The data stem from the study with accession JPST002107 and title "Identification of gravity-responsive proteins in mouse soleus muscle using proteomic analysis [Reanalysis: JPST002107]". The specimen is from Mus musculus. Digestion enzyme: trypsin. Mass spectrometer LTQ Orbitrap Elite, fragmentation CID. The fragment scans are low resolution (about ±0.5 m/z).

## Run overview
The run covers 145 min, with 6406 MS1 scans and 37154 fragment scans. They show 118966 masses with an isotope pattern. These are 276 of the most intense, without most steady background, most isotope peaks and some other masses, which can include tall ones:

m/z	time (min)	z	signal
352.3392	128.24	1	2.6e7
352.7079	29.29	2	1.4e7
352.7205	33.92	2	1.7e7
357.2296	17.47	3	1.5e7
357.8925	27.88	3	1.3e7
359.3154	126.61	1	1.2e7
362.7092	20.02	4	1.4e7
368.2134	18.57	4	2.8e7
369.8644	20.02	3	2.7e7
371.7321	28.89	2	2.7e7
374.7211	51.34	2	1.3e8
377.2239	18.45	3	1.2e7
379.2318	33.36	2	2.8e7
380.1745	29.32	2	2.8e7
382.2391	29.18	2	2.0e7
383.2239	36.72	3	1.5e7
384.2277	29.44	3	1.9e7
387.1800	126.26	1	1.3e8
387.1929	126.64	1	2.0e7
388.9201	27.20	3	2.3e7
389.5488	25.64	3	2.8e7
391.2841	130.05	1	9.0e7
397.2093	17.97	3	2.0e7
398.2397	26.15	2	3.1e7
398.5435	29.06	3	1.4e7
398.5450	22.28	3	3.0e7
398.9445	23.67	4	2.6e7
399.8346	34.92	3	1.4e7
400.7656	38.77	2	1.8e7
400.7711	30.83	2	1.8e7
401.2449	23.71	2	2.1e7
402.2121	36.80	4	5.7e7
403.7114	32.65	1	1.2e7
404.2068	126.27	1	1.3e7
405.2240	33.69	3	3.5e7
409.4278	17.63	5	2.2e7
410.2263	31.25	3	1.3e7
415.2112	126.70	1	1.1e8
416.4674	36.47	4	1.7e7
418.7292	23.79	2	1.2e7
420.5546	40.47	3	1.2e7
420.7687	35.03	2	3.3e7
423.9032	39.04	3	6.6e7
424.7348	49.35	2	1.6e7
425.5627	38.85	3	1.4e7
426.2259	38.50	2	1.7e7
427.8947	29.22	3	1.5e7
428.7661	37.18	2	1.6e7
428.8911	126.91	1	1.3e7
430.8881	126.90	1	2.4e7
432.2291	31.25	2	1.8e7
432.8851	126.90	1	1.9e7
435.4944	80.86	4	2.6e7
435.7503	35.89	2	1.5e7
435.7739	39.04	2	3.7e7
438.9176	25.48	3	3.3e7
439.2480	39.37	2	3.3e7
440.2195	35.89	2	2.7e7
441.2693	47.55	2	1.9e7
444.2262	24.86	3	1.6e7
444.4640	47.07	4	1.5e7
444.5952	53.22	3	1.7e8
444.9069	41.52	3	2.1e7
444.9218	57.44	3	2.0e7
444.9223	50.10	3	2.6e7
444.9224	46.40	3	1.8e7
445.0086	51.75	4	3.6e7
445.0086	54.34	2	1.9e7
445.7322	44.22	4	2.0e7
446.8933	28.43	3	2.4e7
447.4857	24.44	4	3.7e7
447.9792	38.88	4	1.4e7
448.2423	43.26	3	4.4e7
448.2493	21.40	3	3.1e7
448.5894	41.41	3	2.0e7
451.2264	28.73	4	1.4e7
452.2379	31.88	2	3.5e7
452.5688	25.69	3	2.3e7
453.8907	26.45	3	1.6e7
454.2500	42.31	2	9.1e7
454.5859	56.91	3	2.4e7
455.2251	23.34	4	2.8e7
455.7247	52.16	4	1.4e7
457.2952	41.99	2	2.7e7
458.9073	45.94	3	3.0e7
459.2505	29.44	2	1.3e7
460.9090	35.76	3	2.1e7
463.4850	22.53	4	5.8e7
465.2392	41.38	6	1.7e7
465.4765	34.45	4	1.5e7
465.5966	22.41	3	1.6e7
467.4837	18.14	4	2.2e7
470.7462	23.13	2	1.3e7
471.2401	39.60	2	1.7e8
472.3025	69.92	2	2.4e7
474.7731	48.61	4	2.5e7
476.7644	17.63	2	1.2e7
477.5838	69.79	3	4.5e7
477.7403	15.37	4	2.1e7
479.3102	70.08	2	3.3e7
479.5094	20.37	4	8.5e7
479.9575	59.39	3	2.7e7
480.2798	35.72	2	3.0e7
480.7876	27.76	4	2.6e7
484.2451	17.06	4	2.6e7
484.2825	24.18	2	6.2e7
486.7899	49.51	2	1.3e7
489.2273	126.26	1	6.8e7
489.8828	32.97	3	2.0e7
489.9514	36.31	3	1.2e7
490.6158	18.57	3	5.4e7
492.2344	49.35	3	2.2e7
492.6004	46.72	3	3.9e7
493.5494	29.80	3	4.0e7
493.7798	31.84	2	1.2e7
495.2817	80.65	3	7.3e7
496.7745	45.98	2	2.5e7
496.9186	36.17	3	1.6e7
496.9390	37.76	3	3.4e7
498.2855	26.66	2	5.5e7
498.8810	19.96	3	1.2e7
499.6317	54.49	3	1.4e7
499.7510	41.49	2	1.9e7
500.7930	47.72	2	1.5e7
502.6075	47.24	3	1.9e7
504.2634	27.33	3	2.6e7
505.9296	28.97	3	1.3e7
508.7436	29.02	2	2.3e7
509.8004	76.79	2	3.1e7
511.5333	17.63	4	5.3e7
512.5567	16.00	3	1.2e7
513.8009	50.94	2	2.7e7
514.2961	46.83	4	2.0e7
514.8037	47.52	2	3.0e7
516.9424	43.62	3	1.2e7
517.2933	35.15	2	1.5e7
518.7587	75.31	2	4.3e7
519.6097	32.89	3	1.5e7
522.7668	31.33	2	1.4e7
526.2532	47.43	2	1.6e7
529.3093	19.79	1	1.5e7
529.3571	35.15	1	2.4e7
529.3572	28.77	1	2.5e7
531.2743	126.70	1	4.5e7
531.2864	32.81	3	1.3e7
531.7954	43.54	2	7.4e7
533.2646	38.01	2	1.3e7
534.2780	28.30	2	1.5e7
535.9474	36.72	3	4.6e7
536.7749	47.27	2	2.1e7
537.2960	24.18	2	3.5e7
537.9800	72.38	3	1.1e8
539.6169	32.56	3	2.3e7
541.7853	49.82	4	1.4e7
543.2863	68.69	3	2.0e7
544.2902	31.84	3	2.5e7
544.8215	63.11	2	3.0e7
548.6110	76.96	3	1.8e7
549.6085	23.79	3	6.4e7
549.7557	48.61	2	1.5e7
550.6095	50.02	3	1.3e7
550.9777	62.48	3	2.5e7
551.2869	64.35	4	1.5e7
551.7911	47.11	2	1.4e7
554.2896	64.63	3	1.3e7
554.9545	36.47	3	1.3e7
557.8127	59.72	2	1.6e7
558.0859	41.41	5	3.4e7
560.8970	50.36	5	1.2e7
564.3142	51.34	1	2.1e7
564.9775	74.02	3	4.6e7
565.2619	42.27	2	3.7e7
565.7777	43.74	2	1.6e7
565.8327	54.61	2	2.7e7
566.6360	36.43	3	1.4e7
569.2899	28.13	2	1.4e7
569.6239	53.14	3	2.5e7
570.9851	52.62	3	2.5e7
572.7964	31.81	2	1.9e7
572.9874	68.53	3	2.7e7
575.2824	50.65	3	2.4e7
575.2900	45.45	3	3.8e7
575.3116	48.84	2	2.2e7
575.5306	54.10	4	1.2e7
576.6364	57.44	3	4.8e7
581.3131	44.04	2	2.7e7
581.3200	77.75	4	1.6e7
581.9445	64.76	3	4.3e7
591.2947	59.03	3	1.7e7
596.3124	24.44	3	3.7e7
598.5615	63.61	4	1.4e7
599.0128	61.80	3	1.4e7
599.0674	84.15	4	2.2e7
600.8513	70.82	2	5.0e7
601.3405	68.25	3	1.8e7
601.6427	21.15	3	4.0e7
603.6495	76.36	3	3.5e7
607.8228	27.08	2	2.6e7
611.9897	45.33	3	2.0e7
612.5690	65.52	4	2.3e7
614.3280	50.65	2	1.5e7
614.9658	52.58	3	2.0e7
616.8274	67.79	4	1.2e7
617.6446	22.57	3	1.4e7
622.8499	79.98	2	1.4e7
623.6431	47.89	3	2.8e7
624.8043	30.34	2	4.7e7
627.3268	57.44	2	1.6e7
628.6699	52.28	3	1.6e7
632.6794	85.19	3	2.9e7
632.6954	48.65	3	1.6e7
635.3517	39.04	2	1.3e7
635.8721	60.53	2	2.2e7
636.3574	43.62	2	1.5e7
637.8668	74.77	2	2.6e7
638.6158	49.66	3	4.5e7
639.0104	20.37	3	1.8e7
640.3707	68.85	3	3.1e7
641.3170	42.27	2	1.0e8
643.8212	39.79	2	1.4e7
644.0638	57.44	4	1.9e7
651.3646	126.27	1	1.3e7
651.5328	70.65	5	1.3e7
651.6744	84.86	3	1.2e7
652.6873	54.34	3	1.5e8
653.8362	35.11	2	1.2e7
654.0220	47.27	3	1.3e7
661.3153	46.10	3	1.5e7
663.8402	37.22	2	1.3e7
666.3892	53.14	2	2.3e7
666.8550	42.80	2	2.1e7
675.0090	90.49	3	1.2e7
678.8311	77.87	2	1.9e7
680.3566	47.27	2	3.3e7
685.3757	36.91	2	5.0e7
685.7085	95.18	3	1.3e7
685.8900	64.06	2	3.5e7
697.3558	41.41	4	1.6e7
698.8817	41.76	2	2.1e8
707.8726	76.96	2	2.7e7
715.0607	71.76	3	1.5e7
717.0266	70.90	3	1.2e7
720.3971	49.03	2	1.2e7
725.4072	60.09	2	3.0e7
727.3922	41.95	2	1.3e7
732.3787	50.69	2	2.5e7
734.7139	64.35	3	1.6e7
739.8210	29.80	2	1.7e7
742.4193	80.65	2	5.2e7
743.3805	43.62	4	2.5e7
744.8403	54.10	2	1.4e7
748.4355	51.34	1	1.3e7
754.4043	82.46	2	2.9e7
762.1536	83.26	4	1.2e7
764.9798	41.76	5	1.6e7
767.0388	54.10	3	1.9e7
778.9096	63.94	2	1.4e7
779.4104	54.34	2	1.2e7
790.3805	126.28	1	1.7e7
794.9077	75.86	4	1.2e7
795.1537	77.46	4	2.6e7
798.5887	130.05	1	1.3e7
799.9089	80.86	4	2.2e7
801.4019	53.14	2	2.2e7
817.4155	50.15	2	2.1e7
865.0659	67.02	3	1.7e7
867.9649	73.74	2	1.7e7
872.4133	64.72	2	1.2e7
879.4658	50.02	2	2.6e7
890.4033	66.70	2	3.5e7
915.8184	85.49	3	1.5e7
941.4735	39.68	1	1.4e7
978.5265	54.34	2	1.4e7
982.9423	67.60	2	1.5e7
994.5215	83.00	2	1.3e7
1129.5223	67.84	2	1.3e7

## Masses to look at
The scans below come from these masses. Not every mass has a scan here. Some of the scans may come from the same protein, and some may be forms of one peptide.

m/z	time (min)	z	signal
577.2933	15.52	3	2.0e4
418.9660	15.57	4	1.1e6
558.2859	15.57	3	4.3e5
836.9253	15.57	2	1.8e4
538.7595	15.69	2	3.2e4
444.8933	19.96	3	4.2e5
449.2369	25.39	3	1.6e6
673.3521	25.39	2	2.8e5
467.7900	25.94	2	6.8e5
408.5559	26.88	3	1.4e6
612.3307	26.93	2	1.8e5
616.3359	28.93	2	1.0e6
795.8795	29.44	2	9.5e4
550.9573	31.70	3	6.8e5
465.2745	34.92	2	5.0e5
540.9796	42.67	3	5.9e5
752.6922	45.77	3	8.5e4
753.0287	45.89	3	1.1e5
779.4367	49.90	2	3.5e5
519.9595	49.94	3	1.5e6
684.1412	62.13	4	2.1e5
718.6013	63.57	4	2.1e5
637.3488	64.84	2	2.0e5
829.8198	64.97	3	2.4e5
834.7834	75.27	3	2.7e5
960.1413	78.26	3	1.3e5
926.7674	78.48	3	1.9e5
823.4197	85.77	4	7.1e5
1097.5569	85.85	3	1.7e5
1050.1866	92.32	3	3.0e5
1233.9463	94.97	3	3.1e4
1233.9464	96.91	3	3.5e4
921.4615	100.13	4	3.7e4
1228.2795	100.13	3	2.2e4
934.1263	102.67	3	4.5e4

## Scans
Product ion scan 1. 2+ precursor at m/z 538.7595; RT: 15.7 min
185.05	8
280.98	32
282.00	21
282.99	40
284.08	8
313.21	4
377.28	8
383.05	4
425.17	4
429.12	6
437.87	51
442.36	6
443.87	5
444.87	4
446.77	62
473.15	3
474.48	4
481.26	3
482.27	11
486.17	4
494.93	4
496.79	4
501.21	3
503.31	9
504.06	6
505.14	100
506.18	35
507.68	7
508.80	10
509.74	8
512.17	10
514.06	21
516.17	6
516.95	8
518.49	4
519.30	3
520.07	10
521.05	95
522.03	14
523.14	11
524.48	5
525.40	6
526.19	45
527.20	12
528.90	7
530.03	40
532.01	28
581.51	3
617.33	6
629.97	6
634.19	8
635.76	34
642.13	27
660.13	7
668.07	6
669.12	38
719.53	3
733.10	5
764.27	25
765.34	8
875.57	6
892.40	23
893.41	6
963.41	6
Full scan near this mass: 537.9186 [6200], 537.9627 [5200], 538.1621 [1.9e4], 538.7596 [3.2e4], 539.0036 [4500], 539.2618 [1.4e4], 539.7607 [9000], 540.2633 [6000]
Call: LAQEEETEK [almost certain]
Protein: Ankyrin repeat domain-containing protein 2 (Ankrd2, Q9WV06)
Peaks accounted for: b2 at 185.05, b3 at 313.21, y3 at 377.28, b4-NH3 at 425.17, b4 at 442.36, y7++ at 446.77, y8++ at 482.27, y4 at 506.18, parent-H2O++ at 530.03, y5-H2O at 617.33, y6 at 764.27, y6 13C at 765.34, y7 at 892.40, y7 13C at 893.41, y8 at 963.41

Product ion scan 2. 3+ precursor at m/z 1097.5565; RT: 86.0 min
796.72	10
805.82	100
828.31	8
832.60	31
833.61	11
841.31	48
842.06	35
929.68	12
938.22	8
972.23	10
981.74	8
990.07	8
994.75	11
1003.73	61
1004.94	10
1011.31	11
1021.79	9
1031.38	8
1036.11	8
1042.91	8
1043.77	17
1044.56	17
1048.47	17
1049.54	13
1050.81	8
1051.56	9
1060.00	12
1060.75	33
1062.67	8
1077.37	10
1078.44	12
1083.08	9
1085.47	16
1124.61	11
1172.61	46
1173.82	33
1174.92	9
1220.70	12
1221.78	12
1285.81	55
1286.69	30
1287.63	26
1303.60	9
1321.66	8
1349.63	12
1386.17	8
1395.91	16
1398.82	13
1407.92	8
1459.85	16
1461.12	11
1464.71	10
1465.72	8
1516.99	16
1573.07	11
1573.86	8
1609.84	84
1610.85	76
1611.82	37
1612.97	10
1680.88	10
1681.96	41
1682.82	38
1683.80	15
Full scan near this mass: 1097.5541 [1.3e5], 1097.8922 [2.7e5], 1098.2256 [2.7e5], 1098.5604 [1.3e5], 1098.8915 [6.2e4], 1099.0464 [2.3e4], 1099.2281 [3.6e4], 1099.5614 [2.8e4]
Call: AKYGKDATNVGDEGGFAPNILENNEALELLK [highly likely]
Protein: Beta-enolase (Eno3, P21550)
Peaks accounted for: b16++ or y14++ at 805.82, y15++ or b17++ at 841.31, y8 at 929.68, b19-H2O++ at 938.22, b20-H2O++ at 994.75, b20++ at 1003.73, y19++ at 1036.11, y9 at 1043.77, b10 at 1048.47, b10 13C at 1049.54, b21++ at 1060.00, b22++ at 1124.61, y10 at 1172.61, b12 at 1220.70, b12 13C at 1221.78, y11 at 1285.81, y11 13C at 1286.69, b25++ at 1303.60, b13 at 1349.63, y12 at 1398.82, b28++ at 1459.85, y28++ at 1464.71, b30++ at 1573.07, y14 at 1609.84, y15 at 1680.88, b17 at 1681.96, b17 13C at 1682.82

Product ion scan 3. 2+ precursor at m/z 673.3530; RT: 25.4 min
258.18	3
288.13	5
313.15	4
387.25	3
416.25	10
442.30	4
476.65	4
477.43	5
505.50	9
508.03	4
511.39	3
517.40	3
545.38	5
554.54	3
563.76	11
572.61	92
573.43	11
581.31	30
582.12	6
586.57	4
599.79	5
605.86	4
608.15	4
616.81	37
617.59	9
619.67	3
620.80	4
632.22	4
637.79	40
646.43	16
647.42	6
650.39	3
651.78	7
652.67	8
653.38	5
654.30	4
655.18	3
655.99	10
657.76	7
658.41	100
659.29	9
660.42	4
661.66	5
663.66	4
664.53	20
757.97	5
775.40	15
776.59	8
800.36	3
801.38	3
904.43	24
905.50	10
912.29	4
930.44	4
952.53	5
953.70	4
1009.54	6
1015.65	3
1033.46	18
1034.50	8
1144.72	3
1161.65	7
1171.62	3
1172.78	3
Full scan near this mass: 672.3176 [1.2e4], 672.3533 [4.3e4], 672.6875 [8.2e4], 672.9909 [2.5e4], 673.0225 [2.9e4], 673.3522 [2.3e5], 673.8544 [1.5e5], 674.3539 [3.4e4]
Against scan 1, this peptide measures about 269.19 Da heavier. Recurring here: that scan's b3 and b4. Moved by the same mass, divided by the ion's charge: scan 1's y3 to 646.43 (y5 here), y4 to 775.40 (y6 here), y6 to 1033.46 (y8 here), y7 to 1161.65 (y9 here), y7++ to 581.31 (y9++ here).
Call: LAQEEETEKLR [almost certain]
Protein: Ankyrin repeat domain-containing protein 2 (Ankrd2, Q9WV06)
Peaks accounted for: y2 at 288.13, b3 at 313.15, y3 at 416.25, b4 at 442.30, y4 at 545.38, y9++ at 581.31, y10++ at 616.81, y5 at 646.43, y5 13C at 647.42, parent-H2O++ at 664.53, y6 at 775.40, y6 13C at 776.59, y7 at 904.43, y7 13C at 905.50, b8-H2O at 912.29, b8 at 930.44, y8 at 1033.46, y8 13C at 1034.50, y9 at 1161.65, b10 at 1171.62, b10 13C at 1172.78

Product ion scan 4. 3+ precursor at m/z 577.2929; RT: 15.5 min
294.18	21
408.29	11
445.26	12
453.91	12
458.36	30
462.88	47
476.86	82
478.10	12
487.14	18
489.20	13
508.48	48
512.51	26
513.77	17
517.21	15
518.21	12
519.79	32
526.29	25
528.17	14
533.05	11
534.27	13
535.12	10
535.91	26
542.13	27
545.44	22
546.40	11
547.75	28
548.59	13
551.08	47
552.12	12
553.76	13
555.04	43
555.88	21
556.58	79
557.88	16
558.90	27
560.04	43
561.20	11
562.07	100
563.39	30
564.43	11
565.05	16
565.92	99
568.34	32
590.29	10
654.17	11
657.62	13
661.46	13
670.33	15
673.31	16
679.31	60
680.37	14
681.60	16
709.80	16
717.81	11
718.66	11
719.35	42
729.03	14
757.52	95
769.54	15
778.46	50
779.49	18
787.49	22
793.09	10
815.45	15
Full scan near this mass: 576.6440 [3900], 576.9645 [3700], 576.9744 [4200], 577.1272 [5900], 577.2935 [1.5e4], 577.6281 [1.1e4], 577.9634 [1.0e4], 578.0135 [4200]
Call: RHPHTE[Carbamidomethyl]HVQQTFR [less likely]; alternatively RHPH[Carbamidomethyl]TEHVQQTFR [less likely]
The peaks do not settle the modification site.
Protein: Heat shock protein beta-7 (Hspb7, P35385), if the peptide is right
Peaks accounted for (best match): b2 at 294.18, b6++ at 408.29, y7++ at 458.36, b7++ at 476.86, b8++ at 526.29, b4 at 528.17, y4 or y8++ at 551.08, b9++ at 590.29, y10++ at 670.33, y5 at 679.31, y5 13C at 680.37, y11++ at 719.35, y6 or b12++ at 778.46, y12++ at 787.49, b6 at 815.45

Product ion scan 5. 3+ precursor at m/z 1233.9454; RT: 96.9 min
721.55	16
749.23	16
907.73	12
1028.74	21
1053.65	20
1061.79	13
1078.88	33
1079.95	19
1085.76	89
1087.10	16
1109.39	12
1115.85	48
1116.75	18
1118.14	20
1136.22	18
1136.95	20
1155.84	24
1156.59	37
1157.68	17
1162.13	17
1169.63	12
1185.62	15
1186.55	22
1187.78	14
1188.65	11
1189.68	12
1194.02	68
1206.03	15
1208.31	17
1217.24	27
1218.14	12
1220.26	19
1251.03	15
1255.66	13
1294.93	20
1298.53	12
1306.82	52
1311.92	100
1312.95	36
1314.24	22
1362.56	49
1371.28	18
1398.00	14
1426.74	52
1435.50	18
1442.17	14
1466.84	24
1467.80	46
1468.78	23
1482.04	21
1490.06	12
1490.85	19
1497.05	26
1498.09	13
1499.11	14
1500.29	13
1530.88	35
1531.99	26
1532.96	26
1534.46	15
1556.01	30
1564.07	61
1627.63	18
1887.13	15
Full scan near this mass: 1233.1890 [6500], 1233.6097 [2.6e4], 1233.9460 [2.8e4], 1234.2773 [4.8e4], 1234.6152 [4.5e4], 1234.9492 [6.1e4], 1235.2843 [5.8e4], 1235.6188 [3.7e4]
Call: unassigned

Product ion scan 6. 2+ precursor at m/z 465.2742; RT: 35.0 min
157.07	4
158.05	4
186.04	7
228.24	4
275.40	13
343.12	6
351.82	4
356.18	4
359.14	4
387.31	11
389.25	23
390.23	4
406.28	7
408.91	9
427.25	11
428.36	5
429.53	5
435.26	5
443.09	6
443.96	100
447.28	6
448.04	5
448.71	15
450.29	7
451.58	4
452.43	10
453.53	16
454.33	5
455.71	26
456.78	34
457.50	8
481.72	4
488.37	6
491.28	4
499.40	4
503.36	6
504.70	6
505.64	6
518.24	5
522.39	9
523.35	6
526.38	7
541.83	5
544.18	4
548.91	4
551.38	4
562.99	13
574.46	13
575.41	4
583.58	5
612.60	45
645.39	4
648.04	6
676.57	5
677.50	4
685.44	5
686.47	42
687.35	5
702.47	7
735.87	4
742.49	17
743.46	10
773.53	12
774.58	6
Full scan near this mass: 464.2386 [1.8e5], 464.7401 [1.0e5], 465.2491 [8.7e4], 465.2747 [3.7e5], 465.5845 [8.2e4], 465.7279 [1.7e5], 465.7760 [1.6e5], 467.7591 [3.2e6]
Call: [Carbamyl]-IAQAVEKK [highly likely]
Protein: Beta-enolase (Eno3, P21550)
Peaks accounted for: b1 at 157.07, b2 at 228.24, y2 at 275.40, b3 at 356.18, y3-NH3 or y7++ at 387.31, b4 at 427.25, y4 at 503.36, b5 at 526.38, y5 at 574.46, y5 13C at 575.41, y6-NH3 at 685.44, y6 at 702.47, y7 at 773.53, y7 13C at 774.58

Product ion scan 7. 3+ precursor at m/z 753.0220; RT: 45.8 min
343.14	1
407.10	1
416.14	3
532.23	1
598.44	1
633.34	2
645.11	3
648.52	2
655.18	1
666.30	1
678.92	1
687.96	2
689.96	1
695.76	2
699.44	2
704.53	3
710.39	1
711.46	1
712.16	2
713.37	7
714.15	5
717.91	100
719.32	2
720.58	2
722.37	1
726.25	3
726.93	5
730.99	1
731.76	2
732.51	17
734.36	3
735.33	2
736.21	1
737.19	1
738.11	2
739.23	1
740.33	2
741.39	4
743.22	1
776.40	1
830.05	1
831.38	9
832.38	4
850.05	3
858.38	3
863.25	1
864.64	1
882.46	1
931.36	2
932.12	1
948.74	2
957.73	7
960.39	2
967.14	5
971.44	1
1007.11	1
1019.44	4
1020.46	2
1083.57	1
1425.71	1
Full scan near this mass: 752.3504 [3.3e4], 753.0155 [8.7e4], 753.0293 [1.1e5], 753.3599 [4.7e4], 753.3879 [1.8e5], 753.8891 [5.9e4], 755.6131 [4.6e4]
Call: DKVPSAGGGIGDGGQEPTTGNWR isolated at M+1 [about even]; alternatively DKVPSAGGGIGDGGQ[Deamidated]EPTTGNWR [less likely]
Deamidation and a 13C precursor both add about 1 Da.
Protein: a variant or close relative of Dynamin-1-like protein (Dnm1l, Q8K1M6)
Peaks accounted for (best match): y7++ at 416.14, y13++ at 687.96, b16-H2O++ at 704.53, b8 at 712.16, b16++ at 713.37, y6 at 734.36, a9 at 741.39, y7 at 831.38, y7 13C at 832.38, y20++ at 957.73

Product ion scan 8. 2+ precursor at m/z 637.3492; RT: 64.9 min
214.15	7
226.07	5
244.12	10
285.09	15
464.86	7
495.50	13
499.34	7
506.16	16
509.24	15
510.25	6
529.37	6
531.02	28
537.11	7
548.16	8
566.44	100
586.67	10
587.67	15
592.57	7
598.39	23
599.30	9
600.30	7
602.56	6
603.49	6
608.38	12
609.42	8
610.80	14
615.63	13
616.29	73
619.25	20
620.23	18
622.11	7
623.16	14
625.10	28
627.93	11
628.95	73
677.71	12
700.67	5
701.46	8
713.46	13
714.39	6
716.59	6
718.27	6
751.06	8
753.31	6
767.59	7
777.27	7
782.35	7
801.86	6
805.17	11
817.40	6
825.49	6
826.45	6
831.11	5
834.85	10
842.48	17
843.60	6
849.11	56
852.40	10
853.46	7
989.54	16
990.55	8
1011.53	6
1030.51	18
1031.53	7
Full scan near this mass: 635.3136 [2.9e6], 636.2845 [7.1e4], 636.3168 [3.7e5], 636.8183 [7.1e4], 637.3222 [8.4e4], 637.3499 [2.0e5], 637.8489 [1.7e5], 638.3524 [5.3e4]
Call: [Carbamyl]-GIAFEDVRVPK [more likely than not]
Protein: Medium-chain specific acyl-CoA dehydrogenase, mitochondrial (Acadm, P45952), if the peptide is right
Peaks accounted for: b2 at 214.15, y2-H2O at 226.07, y2 at 244.12, b3 at 285.09, y8++ at 495.50, y4 at 499.34, y9++ at 531.02, y5 at 598.39, y5 13C at 599.30, y6 at 713.46, y6 13C at 714.39, y7-NH3 at 825.49, y7 at 842.48, y7 13C at 843.60, y8 at 989.54, y8 13C at 990.55, b9 at 1030.51, b9 13C at 1031.53

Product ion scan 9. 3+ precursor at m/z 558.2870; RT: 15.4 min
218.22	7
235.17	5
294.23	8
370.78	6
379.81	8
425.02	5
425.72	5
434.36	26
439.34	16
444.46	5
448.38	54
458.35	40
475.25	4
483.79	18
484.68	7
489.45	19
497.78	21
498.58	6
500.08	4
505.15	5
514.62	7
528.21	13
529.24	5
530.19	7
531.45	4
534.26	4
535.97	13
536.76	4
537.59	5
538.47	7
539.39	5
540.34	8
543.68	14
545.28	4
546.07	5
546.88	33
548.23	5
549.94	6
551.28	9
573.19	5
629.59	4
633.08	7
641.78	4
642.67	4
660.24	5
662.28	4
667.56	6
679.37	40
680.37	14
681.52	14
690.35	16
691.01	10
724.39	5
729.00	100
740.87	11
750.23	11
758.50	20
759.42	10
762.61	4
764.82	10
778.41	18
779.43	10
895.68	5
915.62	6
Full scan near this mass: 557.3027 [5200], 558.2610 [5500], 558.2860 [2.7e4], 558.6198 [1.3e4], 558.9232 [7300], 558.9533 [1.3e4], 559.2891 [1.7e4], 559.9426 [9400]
Call: RHPHTEHVQQTFR [almost certain]
Protein: Heat shock protein beta-7 (Hspb7, P35385)
Peaks accounted for: b2 at 294.23, b6++ at 379.81, b7-H2O++ at 439.34, b7++ at 448.38, y7++ at 458.35, b8++ at 497.78, b4 at 528.21, b4 13C at 529.24, y4-NH3 at 534.26, y4 at 551.28, y10++ at 641.78, y5-NH3 at 662.28, y5 at 679.37, y5 13C at 680.37, y11-H2O++ at 681.52, y11++ at 690.35, b12-H2O++ at 740.87, b6 at 758.50, b6 13C at 759.42, y6 at 778.41, y6 13C at 779.43

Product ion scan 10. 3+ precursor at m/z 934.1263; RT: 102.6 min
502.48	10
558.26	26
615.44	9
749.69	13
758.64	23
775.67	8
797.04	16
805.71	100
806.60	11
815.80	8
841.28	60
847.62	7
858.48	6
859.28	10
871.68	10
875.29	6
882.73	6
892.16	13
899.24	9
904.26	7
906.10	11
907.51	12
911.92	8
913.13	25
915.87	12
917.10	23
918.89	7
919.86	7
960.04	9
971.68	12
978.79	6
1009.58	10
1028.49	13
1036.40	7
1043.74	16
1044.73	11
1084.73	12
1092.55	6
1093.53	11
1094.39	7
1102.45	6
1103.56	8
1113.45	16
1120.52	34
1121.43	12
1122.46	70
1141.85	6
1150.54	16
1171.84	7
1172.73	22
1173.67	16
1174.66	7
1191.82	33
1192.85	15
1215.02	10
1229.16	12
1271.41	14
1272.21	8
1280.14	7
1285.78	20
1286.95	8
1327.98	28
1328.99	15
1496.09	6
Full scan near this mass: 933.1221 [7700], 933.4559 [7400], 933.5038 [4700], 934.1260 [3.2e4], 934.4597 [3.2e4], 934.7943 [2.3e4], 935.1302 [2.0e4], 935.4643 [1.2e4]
Call: [Carbamidomethyl]-DATNVGDEGGFAPNILENNEALELLK [less likely]; alternatively D[Carbamidomethyl]ATNVGDEGGFAPNILENNEALELLK [less likely]; alternatively DATNVGD[Carbamidomethyl]EGGFAPNILENNEALELLK [less likely]; alternatively DATNVGDE[Carbamidomethyl]GGFAPNILENNEALELLK [less likely]
The peaks do not settle the modification site.
Protein: Beta-enolase (Eno3, P21550), if the peptide is right
Peaks accounted for (best match): y4 at 502.48, b5 at 558.26, y5 or b6 at 615.44, b15-H2O++ at 749.69, b15++ at 758.64, y14++ at 805.71, y7 at 815.80, y15++ at 841.28, b8 at 859.28, y18++ at 971.68, y19++ at 1036.40, y9 at 1043.74, y9 13C at 1044.73, b21-H2O++ or y20-H2O++ at 1084.73, a11 at 1092.55, b21++ or y20++ at 1093.53, b11-H2O at 1102.45, b11-NH3 at 1103.56, b11 at 1120.52, b11 13C at 1121.43, y21++ at 1122.46, y22++ at 1171.84, y10 at 1172.73, y10 13C at 1173.67, b12 at 1191.82, b12 13C at 1192.85, b23++ at 1215.02, b24++ at 1271.41, y11 at 1285.78, y11 13C at 1286.95, b25++ at 1327.98

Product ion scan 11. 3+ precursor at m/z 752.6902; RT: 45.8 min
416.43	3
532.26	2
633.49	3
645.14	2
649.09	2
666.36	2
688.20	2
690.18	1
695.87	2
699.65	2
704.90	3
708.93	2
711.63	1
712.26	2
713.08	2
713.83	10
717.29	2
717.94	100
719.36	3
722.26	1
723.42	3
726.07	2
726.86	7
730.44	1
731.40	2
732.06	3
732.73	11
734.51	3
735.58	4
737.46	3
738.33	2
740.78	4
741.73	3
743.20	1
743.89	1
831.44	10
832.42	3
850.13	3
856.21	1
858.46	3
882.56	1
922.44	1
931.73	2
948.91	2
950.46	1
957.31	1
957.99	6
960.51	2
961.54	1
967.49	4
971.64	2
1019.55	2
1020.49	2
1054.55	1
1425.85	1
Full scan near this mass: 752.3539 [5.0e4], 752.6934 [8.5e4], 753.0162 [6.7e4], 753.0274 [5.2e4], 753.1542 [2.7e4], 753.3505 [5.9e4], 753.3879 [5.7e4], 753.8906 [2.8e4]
Call: DKVPSAGGGIGDGGQEPTTGNWR [highly likely]
Protein: a variant or close relative of Dynamin-1-like protein (Dnm1l, Q8K1M6)
Peaks accounted for: y7++ at 416.43, y5 at 633.49, b15++ at 649.09, y13++ at 688.20, b16++ at 713.83, y6 at 734.51, y14-H2O++ at 735.58, y7 at 831.44, y7 13C at 832.42

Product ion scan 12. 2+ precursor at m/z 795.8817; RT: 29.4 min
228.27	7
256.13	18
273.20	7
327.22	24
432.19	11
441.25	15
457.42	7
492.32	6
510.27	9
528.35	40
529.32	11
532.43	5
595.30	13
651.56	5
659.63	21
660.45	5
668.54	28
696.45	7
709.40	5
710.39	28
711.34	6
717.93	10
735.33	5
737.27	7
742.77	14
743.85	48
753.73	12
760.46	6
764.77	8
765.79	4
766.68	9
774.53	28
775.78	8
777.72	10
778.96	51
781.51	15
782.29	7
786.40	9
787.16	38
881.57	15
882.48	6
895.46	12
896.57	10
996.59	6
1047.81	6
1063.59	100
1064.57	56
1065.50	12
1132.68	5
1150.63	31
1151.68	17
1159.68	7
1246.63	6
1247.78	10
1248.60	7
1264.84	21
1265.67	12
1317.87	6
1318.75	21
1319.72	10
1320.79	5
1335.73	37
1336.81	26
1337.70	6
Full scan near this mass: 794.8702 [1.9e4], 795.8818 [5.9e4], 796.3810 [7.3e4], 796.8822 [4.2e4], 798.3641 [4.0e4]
Call: [Carbamidomethyl]-VVANSPANADYQER [highly likely]
Protein: Isoform 2 of LIM domain-binding protein 3 (Ldb3, Q9JKS4-2) (or a close relative)
Peaks accounted for: a2 at 228.27, b2 at 256.13, b3 at 327.22, y3 at 432.19, b4 at 441.25, b5-H2O at 510.27, b5 at 528.35, b5 13C at 529.32, y9++ at 532.43, y4 at 595.30, y12++ or a7 at 668.54, b7 at 696.45, y5 at 710.39, y5 13C at 711.34, y13++ at 717.93, y6 at 781.51, parent-H2O++ at 787.16, b9 at 881.57, b9 13C at 882.48, y7 at 895.46, b10 at 996.59, y9 at 1063.59, y9 13C at 1064.57, y10-H2O at 1132.68, y10 at 1150.63, y10 13C at 1151.68, b11 at 1159.68, y11-H2O at 1246.63, y11 at 1264.84, y11 13C at 1265.67, y12 at 1335.73, y12 13C at 1336.81

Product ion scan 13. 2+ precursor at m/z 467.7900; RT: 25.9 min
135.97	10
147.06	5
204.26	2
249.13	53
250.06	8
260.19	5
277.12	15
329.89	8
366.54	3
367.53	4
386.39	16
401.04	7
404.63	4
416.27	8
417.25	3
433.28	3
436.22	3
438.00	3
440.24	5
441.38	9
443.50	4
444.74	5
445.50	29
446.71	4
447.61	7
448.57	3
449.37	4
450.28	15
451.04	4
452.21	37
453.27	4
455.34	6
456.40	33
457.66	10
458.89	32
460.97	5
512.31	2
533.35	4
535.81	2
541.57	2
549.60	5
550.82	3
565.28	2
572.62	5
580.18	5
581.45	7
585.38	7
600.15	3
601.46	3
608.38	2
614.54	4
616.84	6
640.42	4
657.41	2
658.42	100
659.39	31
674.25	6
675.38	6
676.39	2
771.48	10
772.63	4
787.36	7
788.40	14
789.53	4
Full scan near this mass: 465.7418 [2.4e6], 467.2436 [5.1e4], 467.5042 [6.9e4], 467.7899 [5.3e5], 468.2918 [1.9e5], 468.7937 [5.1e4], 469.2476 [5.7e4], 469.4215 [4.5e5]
Call: YLGK[Carbamidomethyl]GVLK [more likely than not]
Protein: Beta-enolase (Eno3, P21550) (or a close relative), if the peptide is right
Peaks accounted for: y1 at 147.06, a2 at 249.13, y2 at 260.19, b2 at 277.12, y7++ at 386.39, y4 at 416.27, y4 13C at 417.25, parent-H2O++ at 458.89, y5 at 601.46, y6-H2O at 640.42, b6-H2O at 657.41, y6 at 658.42, y6 13C at 659.39, b6 at 675.38, b6 13C at 676.39, y7 at 771.48, y7 13C at 772.63, b7 at 788.40, b7 13C at 789.53

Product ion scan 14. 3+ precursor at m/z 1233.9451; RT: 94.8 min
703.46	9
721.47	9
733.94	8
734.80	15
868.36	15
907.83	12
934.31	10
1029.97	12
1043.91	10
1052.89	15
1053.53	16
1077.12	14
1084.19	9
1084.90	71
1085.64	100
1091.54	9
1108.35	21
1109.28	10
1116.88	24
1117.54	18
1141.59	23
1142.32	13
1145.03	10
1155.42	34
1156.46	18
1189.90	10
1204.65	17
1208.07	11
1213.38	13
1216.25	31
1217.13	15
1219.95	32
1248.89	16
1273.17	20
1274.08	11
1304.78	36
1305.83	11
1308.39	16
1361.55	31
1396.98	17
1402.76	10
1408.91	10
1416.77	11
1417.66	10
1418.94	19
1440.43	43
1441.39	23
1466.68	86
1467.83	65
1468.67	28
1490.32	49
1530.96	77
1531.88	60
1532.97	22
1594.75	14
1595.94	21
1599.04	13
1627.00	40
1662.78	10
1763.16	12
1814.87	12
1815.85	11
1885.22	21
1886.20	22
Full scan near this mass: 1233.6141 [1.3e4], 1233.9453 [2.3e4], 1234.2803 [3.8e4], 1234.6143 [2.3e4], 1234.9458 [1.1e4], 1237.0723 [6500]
Call: FTQAGSEVSALLGRIPSAVGYQ[Deamidated]PTLATDM[Oxidation]GTMQER [about even]; alternatively FTQAGSEVSALLGR[Deamidated]IPSAVGYQPTLATDMGTM[Oxidation]QER [less likely]; alternatively FTQAGSEVSALLGR[Deamidated]IPSAVGYQPTLATDM[Oxidation]GTMQER [less likely]
The peaks do not settle the modification site.
Protein: ATP synthase F(1) complex catalytic subunit beta, mitochondrial (Atp5f1b, P56480), if the peptide is right
Peaks accounted for (best match): b7-H2O or y6-H2O at 703.46, y6 or b7 at 721.47, y13++ at 733.94, y7 at 868.36, b19-H2O++ at 934.31, b21++ at 1053.53, y20++ at 1085.64, b11 at 1091.54, y21++ at 1142.32, y10 at 1155.42, y10 13C at 1156.46, b12 at 1204.65, y22++ at 1219.95, y23++ at 1248.89, b25++ at 1273.17, y25++ at 1361.55, b28++ at 1416.77, y13 at 1466.68, y13 13C at 1467.83, y28++ or b29++ at 1490.32, b15 at 1530.96, b15 13C at 1531.88, y14 at 1595.94, y31++ at 1627.00, y32++ at 1662.78, b19 at 1885.22, b19 13C at 1886.20

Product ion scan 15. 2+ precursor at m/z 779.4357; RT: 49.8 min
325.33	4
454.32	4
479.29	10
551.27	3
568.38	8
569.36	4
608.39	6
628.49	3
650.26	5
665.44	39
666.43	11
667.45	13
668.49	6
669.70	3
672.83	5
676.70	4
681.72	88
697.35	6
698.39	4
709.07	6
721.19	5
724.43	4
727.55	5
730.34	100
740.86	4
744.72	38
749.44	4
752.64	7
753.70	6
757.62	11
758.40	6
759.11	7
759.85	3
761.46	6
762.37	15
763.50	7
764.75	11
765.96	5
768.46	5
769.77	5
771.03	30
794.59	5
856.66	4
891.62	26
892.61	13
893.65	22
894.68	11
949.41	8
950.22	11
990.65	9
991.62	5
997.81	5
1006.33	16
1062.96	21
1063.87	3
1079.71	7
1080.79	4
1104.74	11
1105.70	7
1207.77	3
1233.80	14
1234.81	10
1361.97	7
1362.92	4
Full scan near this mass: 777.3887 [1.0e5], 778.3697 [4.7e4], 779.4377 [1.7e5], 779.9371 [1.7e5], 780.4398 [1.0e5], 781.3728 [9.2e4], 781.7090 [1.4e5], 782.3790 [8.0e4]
Call: VPKENVLIGEGAGFK [almost certain]
Protein: Medium-chain specific acyl-CoA dehydrogenase, mitochondrial (Acadm, P45952)
Peaks accounted for: b3 at 325.33, b4 at 454.32, y5 at 479.29, b5-NH3 at 551.27, b5 at 568.38, b5 13C at 569.36, y6 at 608.39, y7 at 665.44, y7 13C at 666.43, b6 at 667.45, b6 13C at 668.49, y13++ at 681.72, y14++ at 730.34, a7 at 752.64, y8-NH3 at 761.46, y9 at 891.62, y9 13C at 892.61, b8 at 893.65, b8 13C at 894.68, y10 at 990.65, y10 13C at 991.62, b10 at 1079.71, b10 13C at 1080.79, y11 at 1104.74, y11 13C at 1105.70, b12 at 1207.77, y12 at 1233.80, y12 13C at 1234.81, y13 at 1361.97, y13 13C at 1362.92

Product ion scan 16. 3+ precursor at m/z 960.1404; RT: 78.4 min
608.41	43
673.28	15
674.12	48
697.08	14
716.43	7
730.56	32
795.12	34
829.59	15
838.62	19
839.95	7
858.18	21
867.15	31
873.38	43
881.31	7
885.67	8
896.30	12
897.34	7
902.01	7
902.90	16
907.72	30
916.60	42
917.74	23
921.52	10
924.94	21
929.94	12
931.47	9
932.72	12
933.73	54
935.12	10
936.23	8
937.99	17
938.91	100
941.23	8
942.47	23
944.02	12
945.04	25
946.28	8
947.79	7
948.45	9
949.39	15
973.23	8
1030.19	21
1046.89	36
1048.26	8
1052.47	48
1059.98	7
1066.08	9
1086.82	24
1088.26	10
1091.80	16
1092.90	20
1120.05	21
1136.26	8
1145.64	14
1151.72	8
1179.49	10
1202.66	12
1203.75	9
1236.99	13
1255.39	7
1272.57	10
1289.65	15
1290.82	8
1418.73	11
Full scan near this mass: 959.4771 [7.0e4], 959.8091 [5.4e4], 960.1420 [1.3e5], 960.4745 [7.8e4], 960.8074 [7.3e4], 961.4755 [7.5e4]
Call: TREGNDLYHEMIESGVINLK[Carboxymethyl]DATSK [less likely]
Protein: ATP synthase F(1) complex catalytic subunit beta, mitochondrial (Atp5f1b, P56480), if the peptide is right
Peaks accounted for: b10++ at 608.41, b6 at 673.28, b11++ at 674.12, b12++ at 730.56, b13++ at 795.12, b14-H2O++ at 829.59, b14++ at 838.62, b15++ at 867.15, b16++ at 916.60, b8-H2O at 931.47, b8 at 949.39, b17++ at 973.23, b18++ at 1030.19, y18++ at 1046.89, b19++ at 1086.82, b20++ at 1179.49, b21++ at 1236.99, b22++ at 1272.57

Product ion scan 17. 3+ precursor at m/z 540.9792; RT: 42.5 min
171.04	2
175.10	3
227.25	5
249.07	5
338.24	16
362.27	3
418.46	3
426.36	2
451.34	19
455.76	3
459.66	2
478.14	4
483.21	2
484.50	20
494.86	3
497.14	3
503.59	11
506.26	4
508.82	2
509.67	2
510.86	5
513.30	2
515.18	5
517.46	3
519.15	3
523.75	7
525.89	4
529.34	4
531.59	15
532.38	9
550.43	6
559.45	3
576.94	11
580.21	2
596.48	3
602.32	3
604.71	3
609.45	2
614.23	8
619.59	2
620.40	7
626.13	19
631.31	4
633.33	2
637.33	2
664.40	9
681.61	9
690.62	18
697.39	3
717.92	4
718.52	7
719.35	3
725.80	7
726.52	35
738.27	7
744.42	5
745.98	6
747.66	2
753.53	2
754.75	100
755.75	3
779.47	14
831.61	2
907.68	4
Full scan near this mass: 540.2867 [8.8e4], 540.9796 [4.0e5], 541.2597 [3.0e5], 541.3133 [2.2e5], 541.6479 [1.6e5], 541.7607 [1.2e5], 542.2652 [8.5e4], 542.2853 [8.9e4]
Call: IGAEVYHHLK[Carbamidomethyl]GVIK [about even]; alternatively IGAEVYHH[Carbamidomethyl]LKGVIK [less likely]
The peaks do not settle the modification site.
Protein: Beta-enolase (Eno3, P21550), if the peptide is right
Peaks accounted for (best match): b2 at 171.04, y7++ at 426.36, y12+++ at 484.50, y8++ at 494.86, y13+++ at 503.59, y10++ at 626.13, b6 at 633.33, b12++ or y11-H2O++ at 681.61, y11++ at 690.62, y13++ at 754.75

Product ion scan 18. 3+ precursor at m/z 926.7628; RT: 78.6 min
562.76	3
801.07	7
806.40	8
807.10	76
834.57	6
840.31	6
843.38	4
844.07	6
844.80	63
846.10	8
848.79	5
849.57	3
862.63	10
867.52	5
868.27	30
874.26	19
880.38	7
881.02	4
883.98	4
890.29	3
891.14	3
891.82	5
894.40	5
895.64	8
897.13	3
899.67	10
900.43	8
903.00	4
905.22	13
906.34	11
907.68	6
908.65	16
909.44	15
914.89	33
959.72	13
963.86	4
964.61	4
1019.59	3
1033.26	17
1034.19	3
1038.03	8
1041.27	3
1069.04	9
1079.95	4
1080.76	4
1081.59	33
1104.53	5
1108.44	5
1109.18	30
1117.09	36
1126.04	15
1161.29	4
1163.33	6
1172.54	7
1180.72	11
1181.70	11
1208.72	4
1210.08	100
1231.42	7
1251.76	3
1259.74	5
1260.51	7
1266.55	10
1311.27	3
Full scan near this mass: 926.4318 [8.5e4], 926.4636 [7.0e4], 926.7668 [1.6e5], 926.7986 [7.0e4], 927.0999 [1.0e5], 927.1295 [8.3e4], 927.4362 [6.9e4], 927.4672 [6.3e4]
Call: FVLPANAFASPLQNPDN[Deamidated]HC[Carbamidomethyl]FC[Carbamidomethyl]TEK [more likely than not]
Protein: Platelet glycoprotein 4 (Cd36, Q08857), if the peptide is right
Peaks accounted for: y21+++ at 807.10, y22+++ at 844.80, y14++ at 881.02, b17++ at 899.67, y16++ or b18-NH3++ at 959.72, y17++ at 1033.26, y18++ at 1069.04, y19-H2O++ at 1117.09, y19++ at 1126.04, y21++ at 1210.08, y22++ at 1266.55

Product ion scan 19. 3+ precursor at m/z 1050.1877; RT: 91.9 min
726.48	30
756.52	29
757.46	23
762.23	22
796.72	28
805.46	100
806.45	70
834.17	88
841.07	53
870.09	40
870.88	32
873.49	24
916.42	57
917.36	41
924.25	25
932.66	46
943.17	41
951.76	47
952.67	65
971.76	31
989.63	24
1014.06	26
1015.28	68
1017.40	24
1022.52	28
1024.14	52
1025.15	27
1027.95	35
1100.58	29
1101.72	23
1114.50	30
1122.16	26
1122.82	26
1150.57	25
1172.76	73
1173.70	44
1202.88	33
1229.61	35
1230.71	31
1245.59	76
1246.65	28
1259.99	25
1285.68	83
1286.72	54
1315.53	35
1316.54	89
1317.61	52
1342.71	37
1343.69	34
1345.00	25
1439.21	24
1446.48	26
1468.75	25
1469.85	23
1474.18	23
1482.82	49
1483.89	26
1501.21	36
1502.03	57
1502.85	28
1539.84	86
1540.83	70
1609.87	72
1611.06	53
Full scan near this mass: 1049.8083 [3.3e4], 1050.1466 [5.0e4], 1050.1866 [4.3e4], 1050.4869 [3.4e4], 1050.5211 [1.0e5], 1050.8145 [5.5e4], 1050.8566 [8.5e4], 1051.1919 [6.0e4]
Call: [Carbamidomethyl]-YGKDATNVGDEGGFAPNILENNEALELLK [less likely]; alternatively YGK[Carbamidomethyl]DATNVGDEGGFAPNILENNEALELLK [less likely]; alternatively YGKDATNVGD[Carbamidomethyl]EGGFAPNILENNEALELLK [less likely]; alternatively YGKDATNVGDE[Carbamidomethyl]GGFAPNILENNEALELLK [less likely]
The peaks do not settle the modification site.
Protein: Beta-enolase (Eno3, P21550), if the peptide is right
Peaks accounted for (best match): y14-H2O++ at 796.72, y14++ at 805.46, y15++ at 841.07, b18++ at 932.66, y17++ at 943.17, y18++ at 971.76, y21++ at 1122.16, y10 at 1172.76, y10 13C at 1173.70, y11 at 1285.68, y11 13C at 1286.72, b14 at 1468.75, b14 13C at 1469.85, b28++ at 1502.03, b15 at 1539.84, b15 13C at 1540.83, y14 at 1609.87, y14 13C at 1611.06

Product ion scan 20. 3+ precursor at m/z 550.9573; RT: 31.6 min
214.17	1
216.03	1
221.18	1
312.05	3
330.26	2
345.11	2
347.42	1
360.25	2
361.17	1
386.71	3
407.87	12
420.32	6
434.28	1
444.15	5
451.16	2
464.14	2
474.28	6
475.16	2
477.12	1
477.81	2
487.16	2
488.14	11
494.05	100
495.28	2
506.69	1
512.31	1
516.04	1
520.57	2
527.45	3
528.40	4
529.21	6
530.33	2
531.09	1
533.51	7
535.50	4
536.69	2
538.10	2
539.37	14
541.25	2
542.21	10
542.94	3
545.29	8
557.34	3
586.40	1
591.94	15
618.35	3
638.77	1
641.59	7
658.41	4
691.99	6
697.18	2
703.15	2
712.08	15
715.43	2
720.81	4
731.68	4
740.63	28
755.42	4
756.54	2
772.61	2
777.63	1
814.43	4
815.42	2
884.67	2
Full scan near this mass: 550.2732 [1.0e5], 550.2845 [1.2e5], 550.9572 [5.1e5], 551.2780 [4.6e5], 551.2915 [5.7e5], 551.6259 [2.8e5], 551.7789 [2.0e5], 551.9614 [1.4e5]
Call: GNPTVEVDLH[Carbamidomethyl]TAKGR [about even]; alternatively GNPTVEVDLHTAK[Carbamidomethyl]GR [less likely]
The peaks do not settle the modification site.
Protein: Beta-enolase (Eno3, P21550), if the peptide is right
Peaks accounted for (best match): y7++ at 420.32, y13-H2O+++ at 488.14, y13+++ at 494.05, y9++ at 527.45, parent-H2O+++ at 545.29, y10++ at 591.94, y11++ at 641.59, y12++ at 691.99, y13++ at 740.63

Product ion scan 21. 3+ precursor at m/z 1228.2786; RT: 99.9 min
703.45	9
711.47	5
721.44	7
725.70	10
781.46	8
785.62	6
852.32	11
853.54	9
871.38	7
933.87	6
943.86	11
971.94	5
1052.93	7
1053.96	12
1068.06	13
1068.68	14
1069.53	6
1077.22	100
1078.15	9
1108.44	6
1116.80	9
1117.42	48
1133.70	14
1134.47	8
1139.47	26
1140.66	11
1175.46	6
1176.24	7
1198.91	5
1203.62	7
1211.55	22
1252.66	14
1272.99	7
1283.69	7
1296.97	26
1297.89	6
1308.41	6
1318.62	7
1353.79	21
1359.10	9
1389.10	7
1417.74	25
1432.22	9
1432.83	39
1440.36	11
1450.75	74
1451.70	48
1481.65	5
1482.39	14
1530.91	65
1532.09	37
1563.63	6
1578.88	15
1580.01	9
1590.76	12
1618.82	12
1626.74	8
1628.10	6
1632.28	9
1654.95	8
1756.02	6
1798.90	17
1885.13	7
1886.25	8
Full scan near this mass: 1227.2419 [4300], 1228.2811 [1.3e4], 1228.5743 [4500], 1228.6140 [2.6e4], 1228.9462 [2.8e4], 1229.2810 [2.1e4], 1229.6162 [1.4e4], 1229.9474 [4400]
Call: FTQAGSEVSALLGRIPSAVGYQPTLATDMGTMQER [almost certain]
Protein: ATP synthase F(1) complex catalytic subunit beta, mitochondrial (Atp5f1b, P56480)
Peaks accounted for: b7-H2O or y6-H2O at 703.45, y7 at 852.32, y15++ at 871.38, b20++ at 971.94, y20-H2O++ at 1068.06, y9 or y20-NH3++ at 1068.68, y20++ at 1077.22, b22++ at 1117.42, y21++ at 1133.70, y10 at 1139.47, y10 13C at 1140.66, y22++ at 1211.55, y11 at 1252.66, b25++ at 1272.99, y24++ at 1296.97, b26++ at 1308.41, y12 at 1353.79, b27++ at 1359.10, y26++ at 1389.10, b14 at 1417.74, y27++ at 1432.22, y13 at 1450.75, y13 13C at 1451.70, b15 at 1530.91, b15 13C at 1532.09, y14 at 1578.88, y14 13C at 1580.01, b32++ at 1626.74, b16 at 1628.10, y16 at 1798.90, b19 at 1885.13, b19 13C at 1886.25

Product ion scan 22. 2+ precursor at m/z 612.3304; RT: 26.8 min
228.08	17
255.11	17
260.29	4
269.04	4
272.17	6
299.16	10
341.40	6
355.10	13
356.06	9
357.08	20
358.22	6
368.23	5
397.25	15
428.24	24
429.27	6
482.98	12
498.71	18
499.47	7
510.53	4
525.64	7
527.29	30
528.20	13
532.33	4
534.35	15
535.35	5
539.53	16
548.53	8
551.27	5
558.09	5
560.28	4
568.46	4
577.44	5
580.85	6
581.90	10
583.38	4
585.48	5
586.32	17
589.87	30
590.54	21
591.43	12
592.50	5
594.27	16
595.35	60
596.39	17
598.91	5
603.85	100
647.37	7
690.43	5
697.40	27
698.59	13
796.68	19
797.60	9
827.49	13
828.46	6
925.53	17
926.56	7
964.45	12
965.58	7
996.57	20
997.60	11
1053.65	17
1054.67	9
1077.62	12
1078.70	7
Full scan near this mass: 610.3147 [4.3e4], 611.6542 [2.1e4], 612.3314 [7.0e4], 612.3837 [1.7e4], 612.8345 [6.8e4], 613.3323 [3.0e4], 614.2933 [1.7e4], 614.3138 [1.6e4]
Call: [Carbamidomethyl]-IGAEVYHHLK [highly likely]
Protein: Beta-enolase (Eno3, P21550)
Peaks accounted for: b2 at 228.08, y2 at 260.29, b3 at 299.16, y3 at 397.25, b4 at 428.24, b4 13C at 429.27, b8++ at 482.98, y8++ at 498.71, b5 at 527.29, b5 13C at 528.20, y4 at 534.35, y4 13C at 535.35, b9++ at 539.53, b6 at 690.43, y5 at 697.40, y5 13C at 698.59, b7 at 827.49, b7 13C at 828.46, y7 at 925.53, y7 13C at 926.56, b8 at 964.45, b8 13C at 965.58, y8 at 996.57, y8 13C at 997.60, y9 at 1053.65, y9 13C at 1054.67, b9 at 1077.62, b9 13C at 1078.70

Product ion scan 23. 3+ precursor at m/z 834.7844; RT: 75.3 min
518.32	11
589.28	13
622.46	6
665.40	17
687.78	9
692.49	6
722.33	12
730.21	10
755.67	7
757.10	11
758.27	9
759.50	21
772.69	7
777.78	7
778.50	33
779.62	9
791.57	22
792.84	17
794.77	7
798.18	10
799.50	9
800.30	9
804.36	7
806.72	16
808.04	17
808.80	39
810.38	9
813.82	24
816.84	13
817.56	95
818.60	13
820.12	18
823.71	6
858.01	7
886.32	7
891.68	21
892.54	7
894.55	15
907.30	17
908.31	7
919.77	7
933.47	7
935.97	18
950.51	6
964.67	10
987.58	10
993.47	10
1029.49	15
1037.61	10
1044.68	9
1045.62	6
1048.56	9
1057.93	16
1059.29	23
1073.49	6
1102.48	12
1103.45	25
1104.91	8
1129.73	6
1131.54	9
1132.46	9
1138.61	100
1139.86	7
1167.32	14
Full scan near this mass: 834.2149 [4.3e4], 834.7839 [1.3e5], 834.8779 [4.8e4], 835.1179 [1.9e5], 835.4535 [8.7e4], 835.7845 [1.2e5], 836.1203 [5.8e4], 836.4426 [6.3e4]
Call: none found

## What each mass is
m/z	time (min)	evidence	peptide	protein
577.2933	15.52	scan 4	RHPHTE[Carbamidomethyl]HVQQTFR (only a guess)	Hspb7, if the peptide is right
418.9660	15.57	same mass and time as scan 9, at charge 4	RHPHTEHVQQTFR	Hspb7
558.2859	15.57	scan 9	RHPHTEHVQQTFR	Hspb7
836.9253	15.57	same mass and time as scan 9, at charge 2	RHPHTEHVQQTFR	Hspb7
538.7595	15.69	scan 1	LAQEEETEK	Ankrd2
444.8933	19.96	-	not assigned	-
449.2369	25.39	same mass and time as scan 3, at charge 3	LAQEEETEKLR	Ankrd2
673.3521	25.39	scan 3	LAQEEETEKLR	Ankrd2
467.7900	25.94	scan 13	YLGK[Carbamidomethyl]GVLK (uncertain)	Eno3 (or a close relative), if the peptide is right
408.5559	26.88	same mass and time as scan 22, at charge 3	[Carbamidomethyl]-IGAEVYHHLK	Eno3
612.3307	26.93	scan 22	[Carbamidomethyl]-IGAEVYHHLK	Eno3
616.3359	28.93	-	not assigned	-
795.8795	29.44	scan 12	[Carbamidomethyl]-VVANSPANADYQER	Ldb3 (or a close relative)
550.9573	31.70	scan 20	GNPTVEVDLH[Carbamidomethyl]TAKGR (only a guess)	Eno3, if the peptide is right
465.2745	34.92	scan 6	[Carbamyl]-IAQAVEKK	Eno3
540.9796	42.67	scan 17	IGAEVYHHLK[Carbamidomethyl]GVIK (uncertain)	Eno3, if the peptide is right
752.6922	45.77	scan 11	DKVPSAGGGIGDGGQEPTTGNWR	a variant or close relative of Dnm1l
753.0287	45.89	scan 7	DKVPSAGGGIGDGGQEPTTGNWR isolated at M+1 (uncertain)	a variant or close relative of Dnm1l
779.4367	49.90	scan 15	VPKENVLIGEGAGFK	Acadm
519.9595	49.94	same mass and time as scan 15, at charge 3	VPKENVLIGEGAGFK	Acadm
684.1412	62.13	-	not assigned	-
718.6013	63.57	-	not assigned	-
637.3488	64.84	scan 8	[Carbamyl]-GIAFEDVRVPK (uncertain)	Acadm, if the peptide is right
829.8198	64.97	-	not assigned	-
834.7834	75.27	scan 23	not assigned	-
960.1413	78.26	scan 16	TREGNDLYHEMIESGVINLK[Carboxymethyl]DATSK (only a guess)	Atp5f1b, if the peptide is right
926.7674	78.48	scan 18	FVLPANAFASPLQNPDN[Deamidated]HC[Carbamidomethyl]FC[Carbamidomethyl]TEK (uncertain)	Cd36, if the peptide is right
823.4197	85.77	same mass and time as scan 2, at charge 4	AKYGKDATNVGDEGGFAPNILENNEALELLK	Eno3
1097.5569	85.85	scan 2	AKYGKDATNVGDEGGFAPNILENNEALELLK	Eno3
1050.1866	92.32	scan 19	[Carbamidomethyl]-YGKDATNVGDEGGFAPNILENNEALELLK (only a guess)	Eno3, if the peptide is right
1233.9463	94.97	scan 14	FTQAGSEVSALLGRIPSAVGYQ[Deamidated]PTLATDM[Oxidation]GTMQER (uncertain)	Atp5f1b, if the peptide is right
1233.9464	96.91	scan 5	not assigned	-
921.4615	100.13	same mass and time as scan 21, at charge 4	FTQAGSEVSALLGRIPSAVGYQPTLATDMGTMQER	Atp5f1b
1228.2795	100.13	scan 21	FTQAGSEVSALLGRIPSAVGYQPTLATDMGTMQER	Atp5f1b
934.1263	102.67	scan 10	[Carbamidomethyl]-DATNVGDEGGFAPNILENNEALELLK (only a guess)	Eno3, if the peptide is right

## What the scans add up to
- Scans 1 and 3: 2 peptides of Ankyrin repeat domain-containing protein 2 (Ankrd2, Q9WV06). These scans cover residues 18-28 of its 328 residues.
- Scans 2, 6 and 22: 3 peptides of Beta-enolase (Eno3, P21550). These scans cover residues 184-193, 198-228 and 328-335 of its 434 residues. Scans 10, 13, 17, 19 and 20 may belong here too.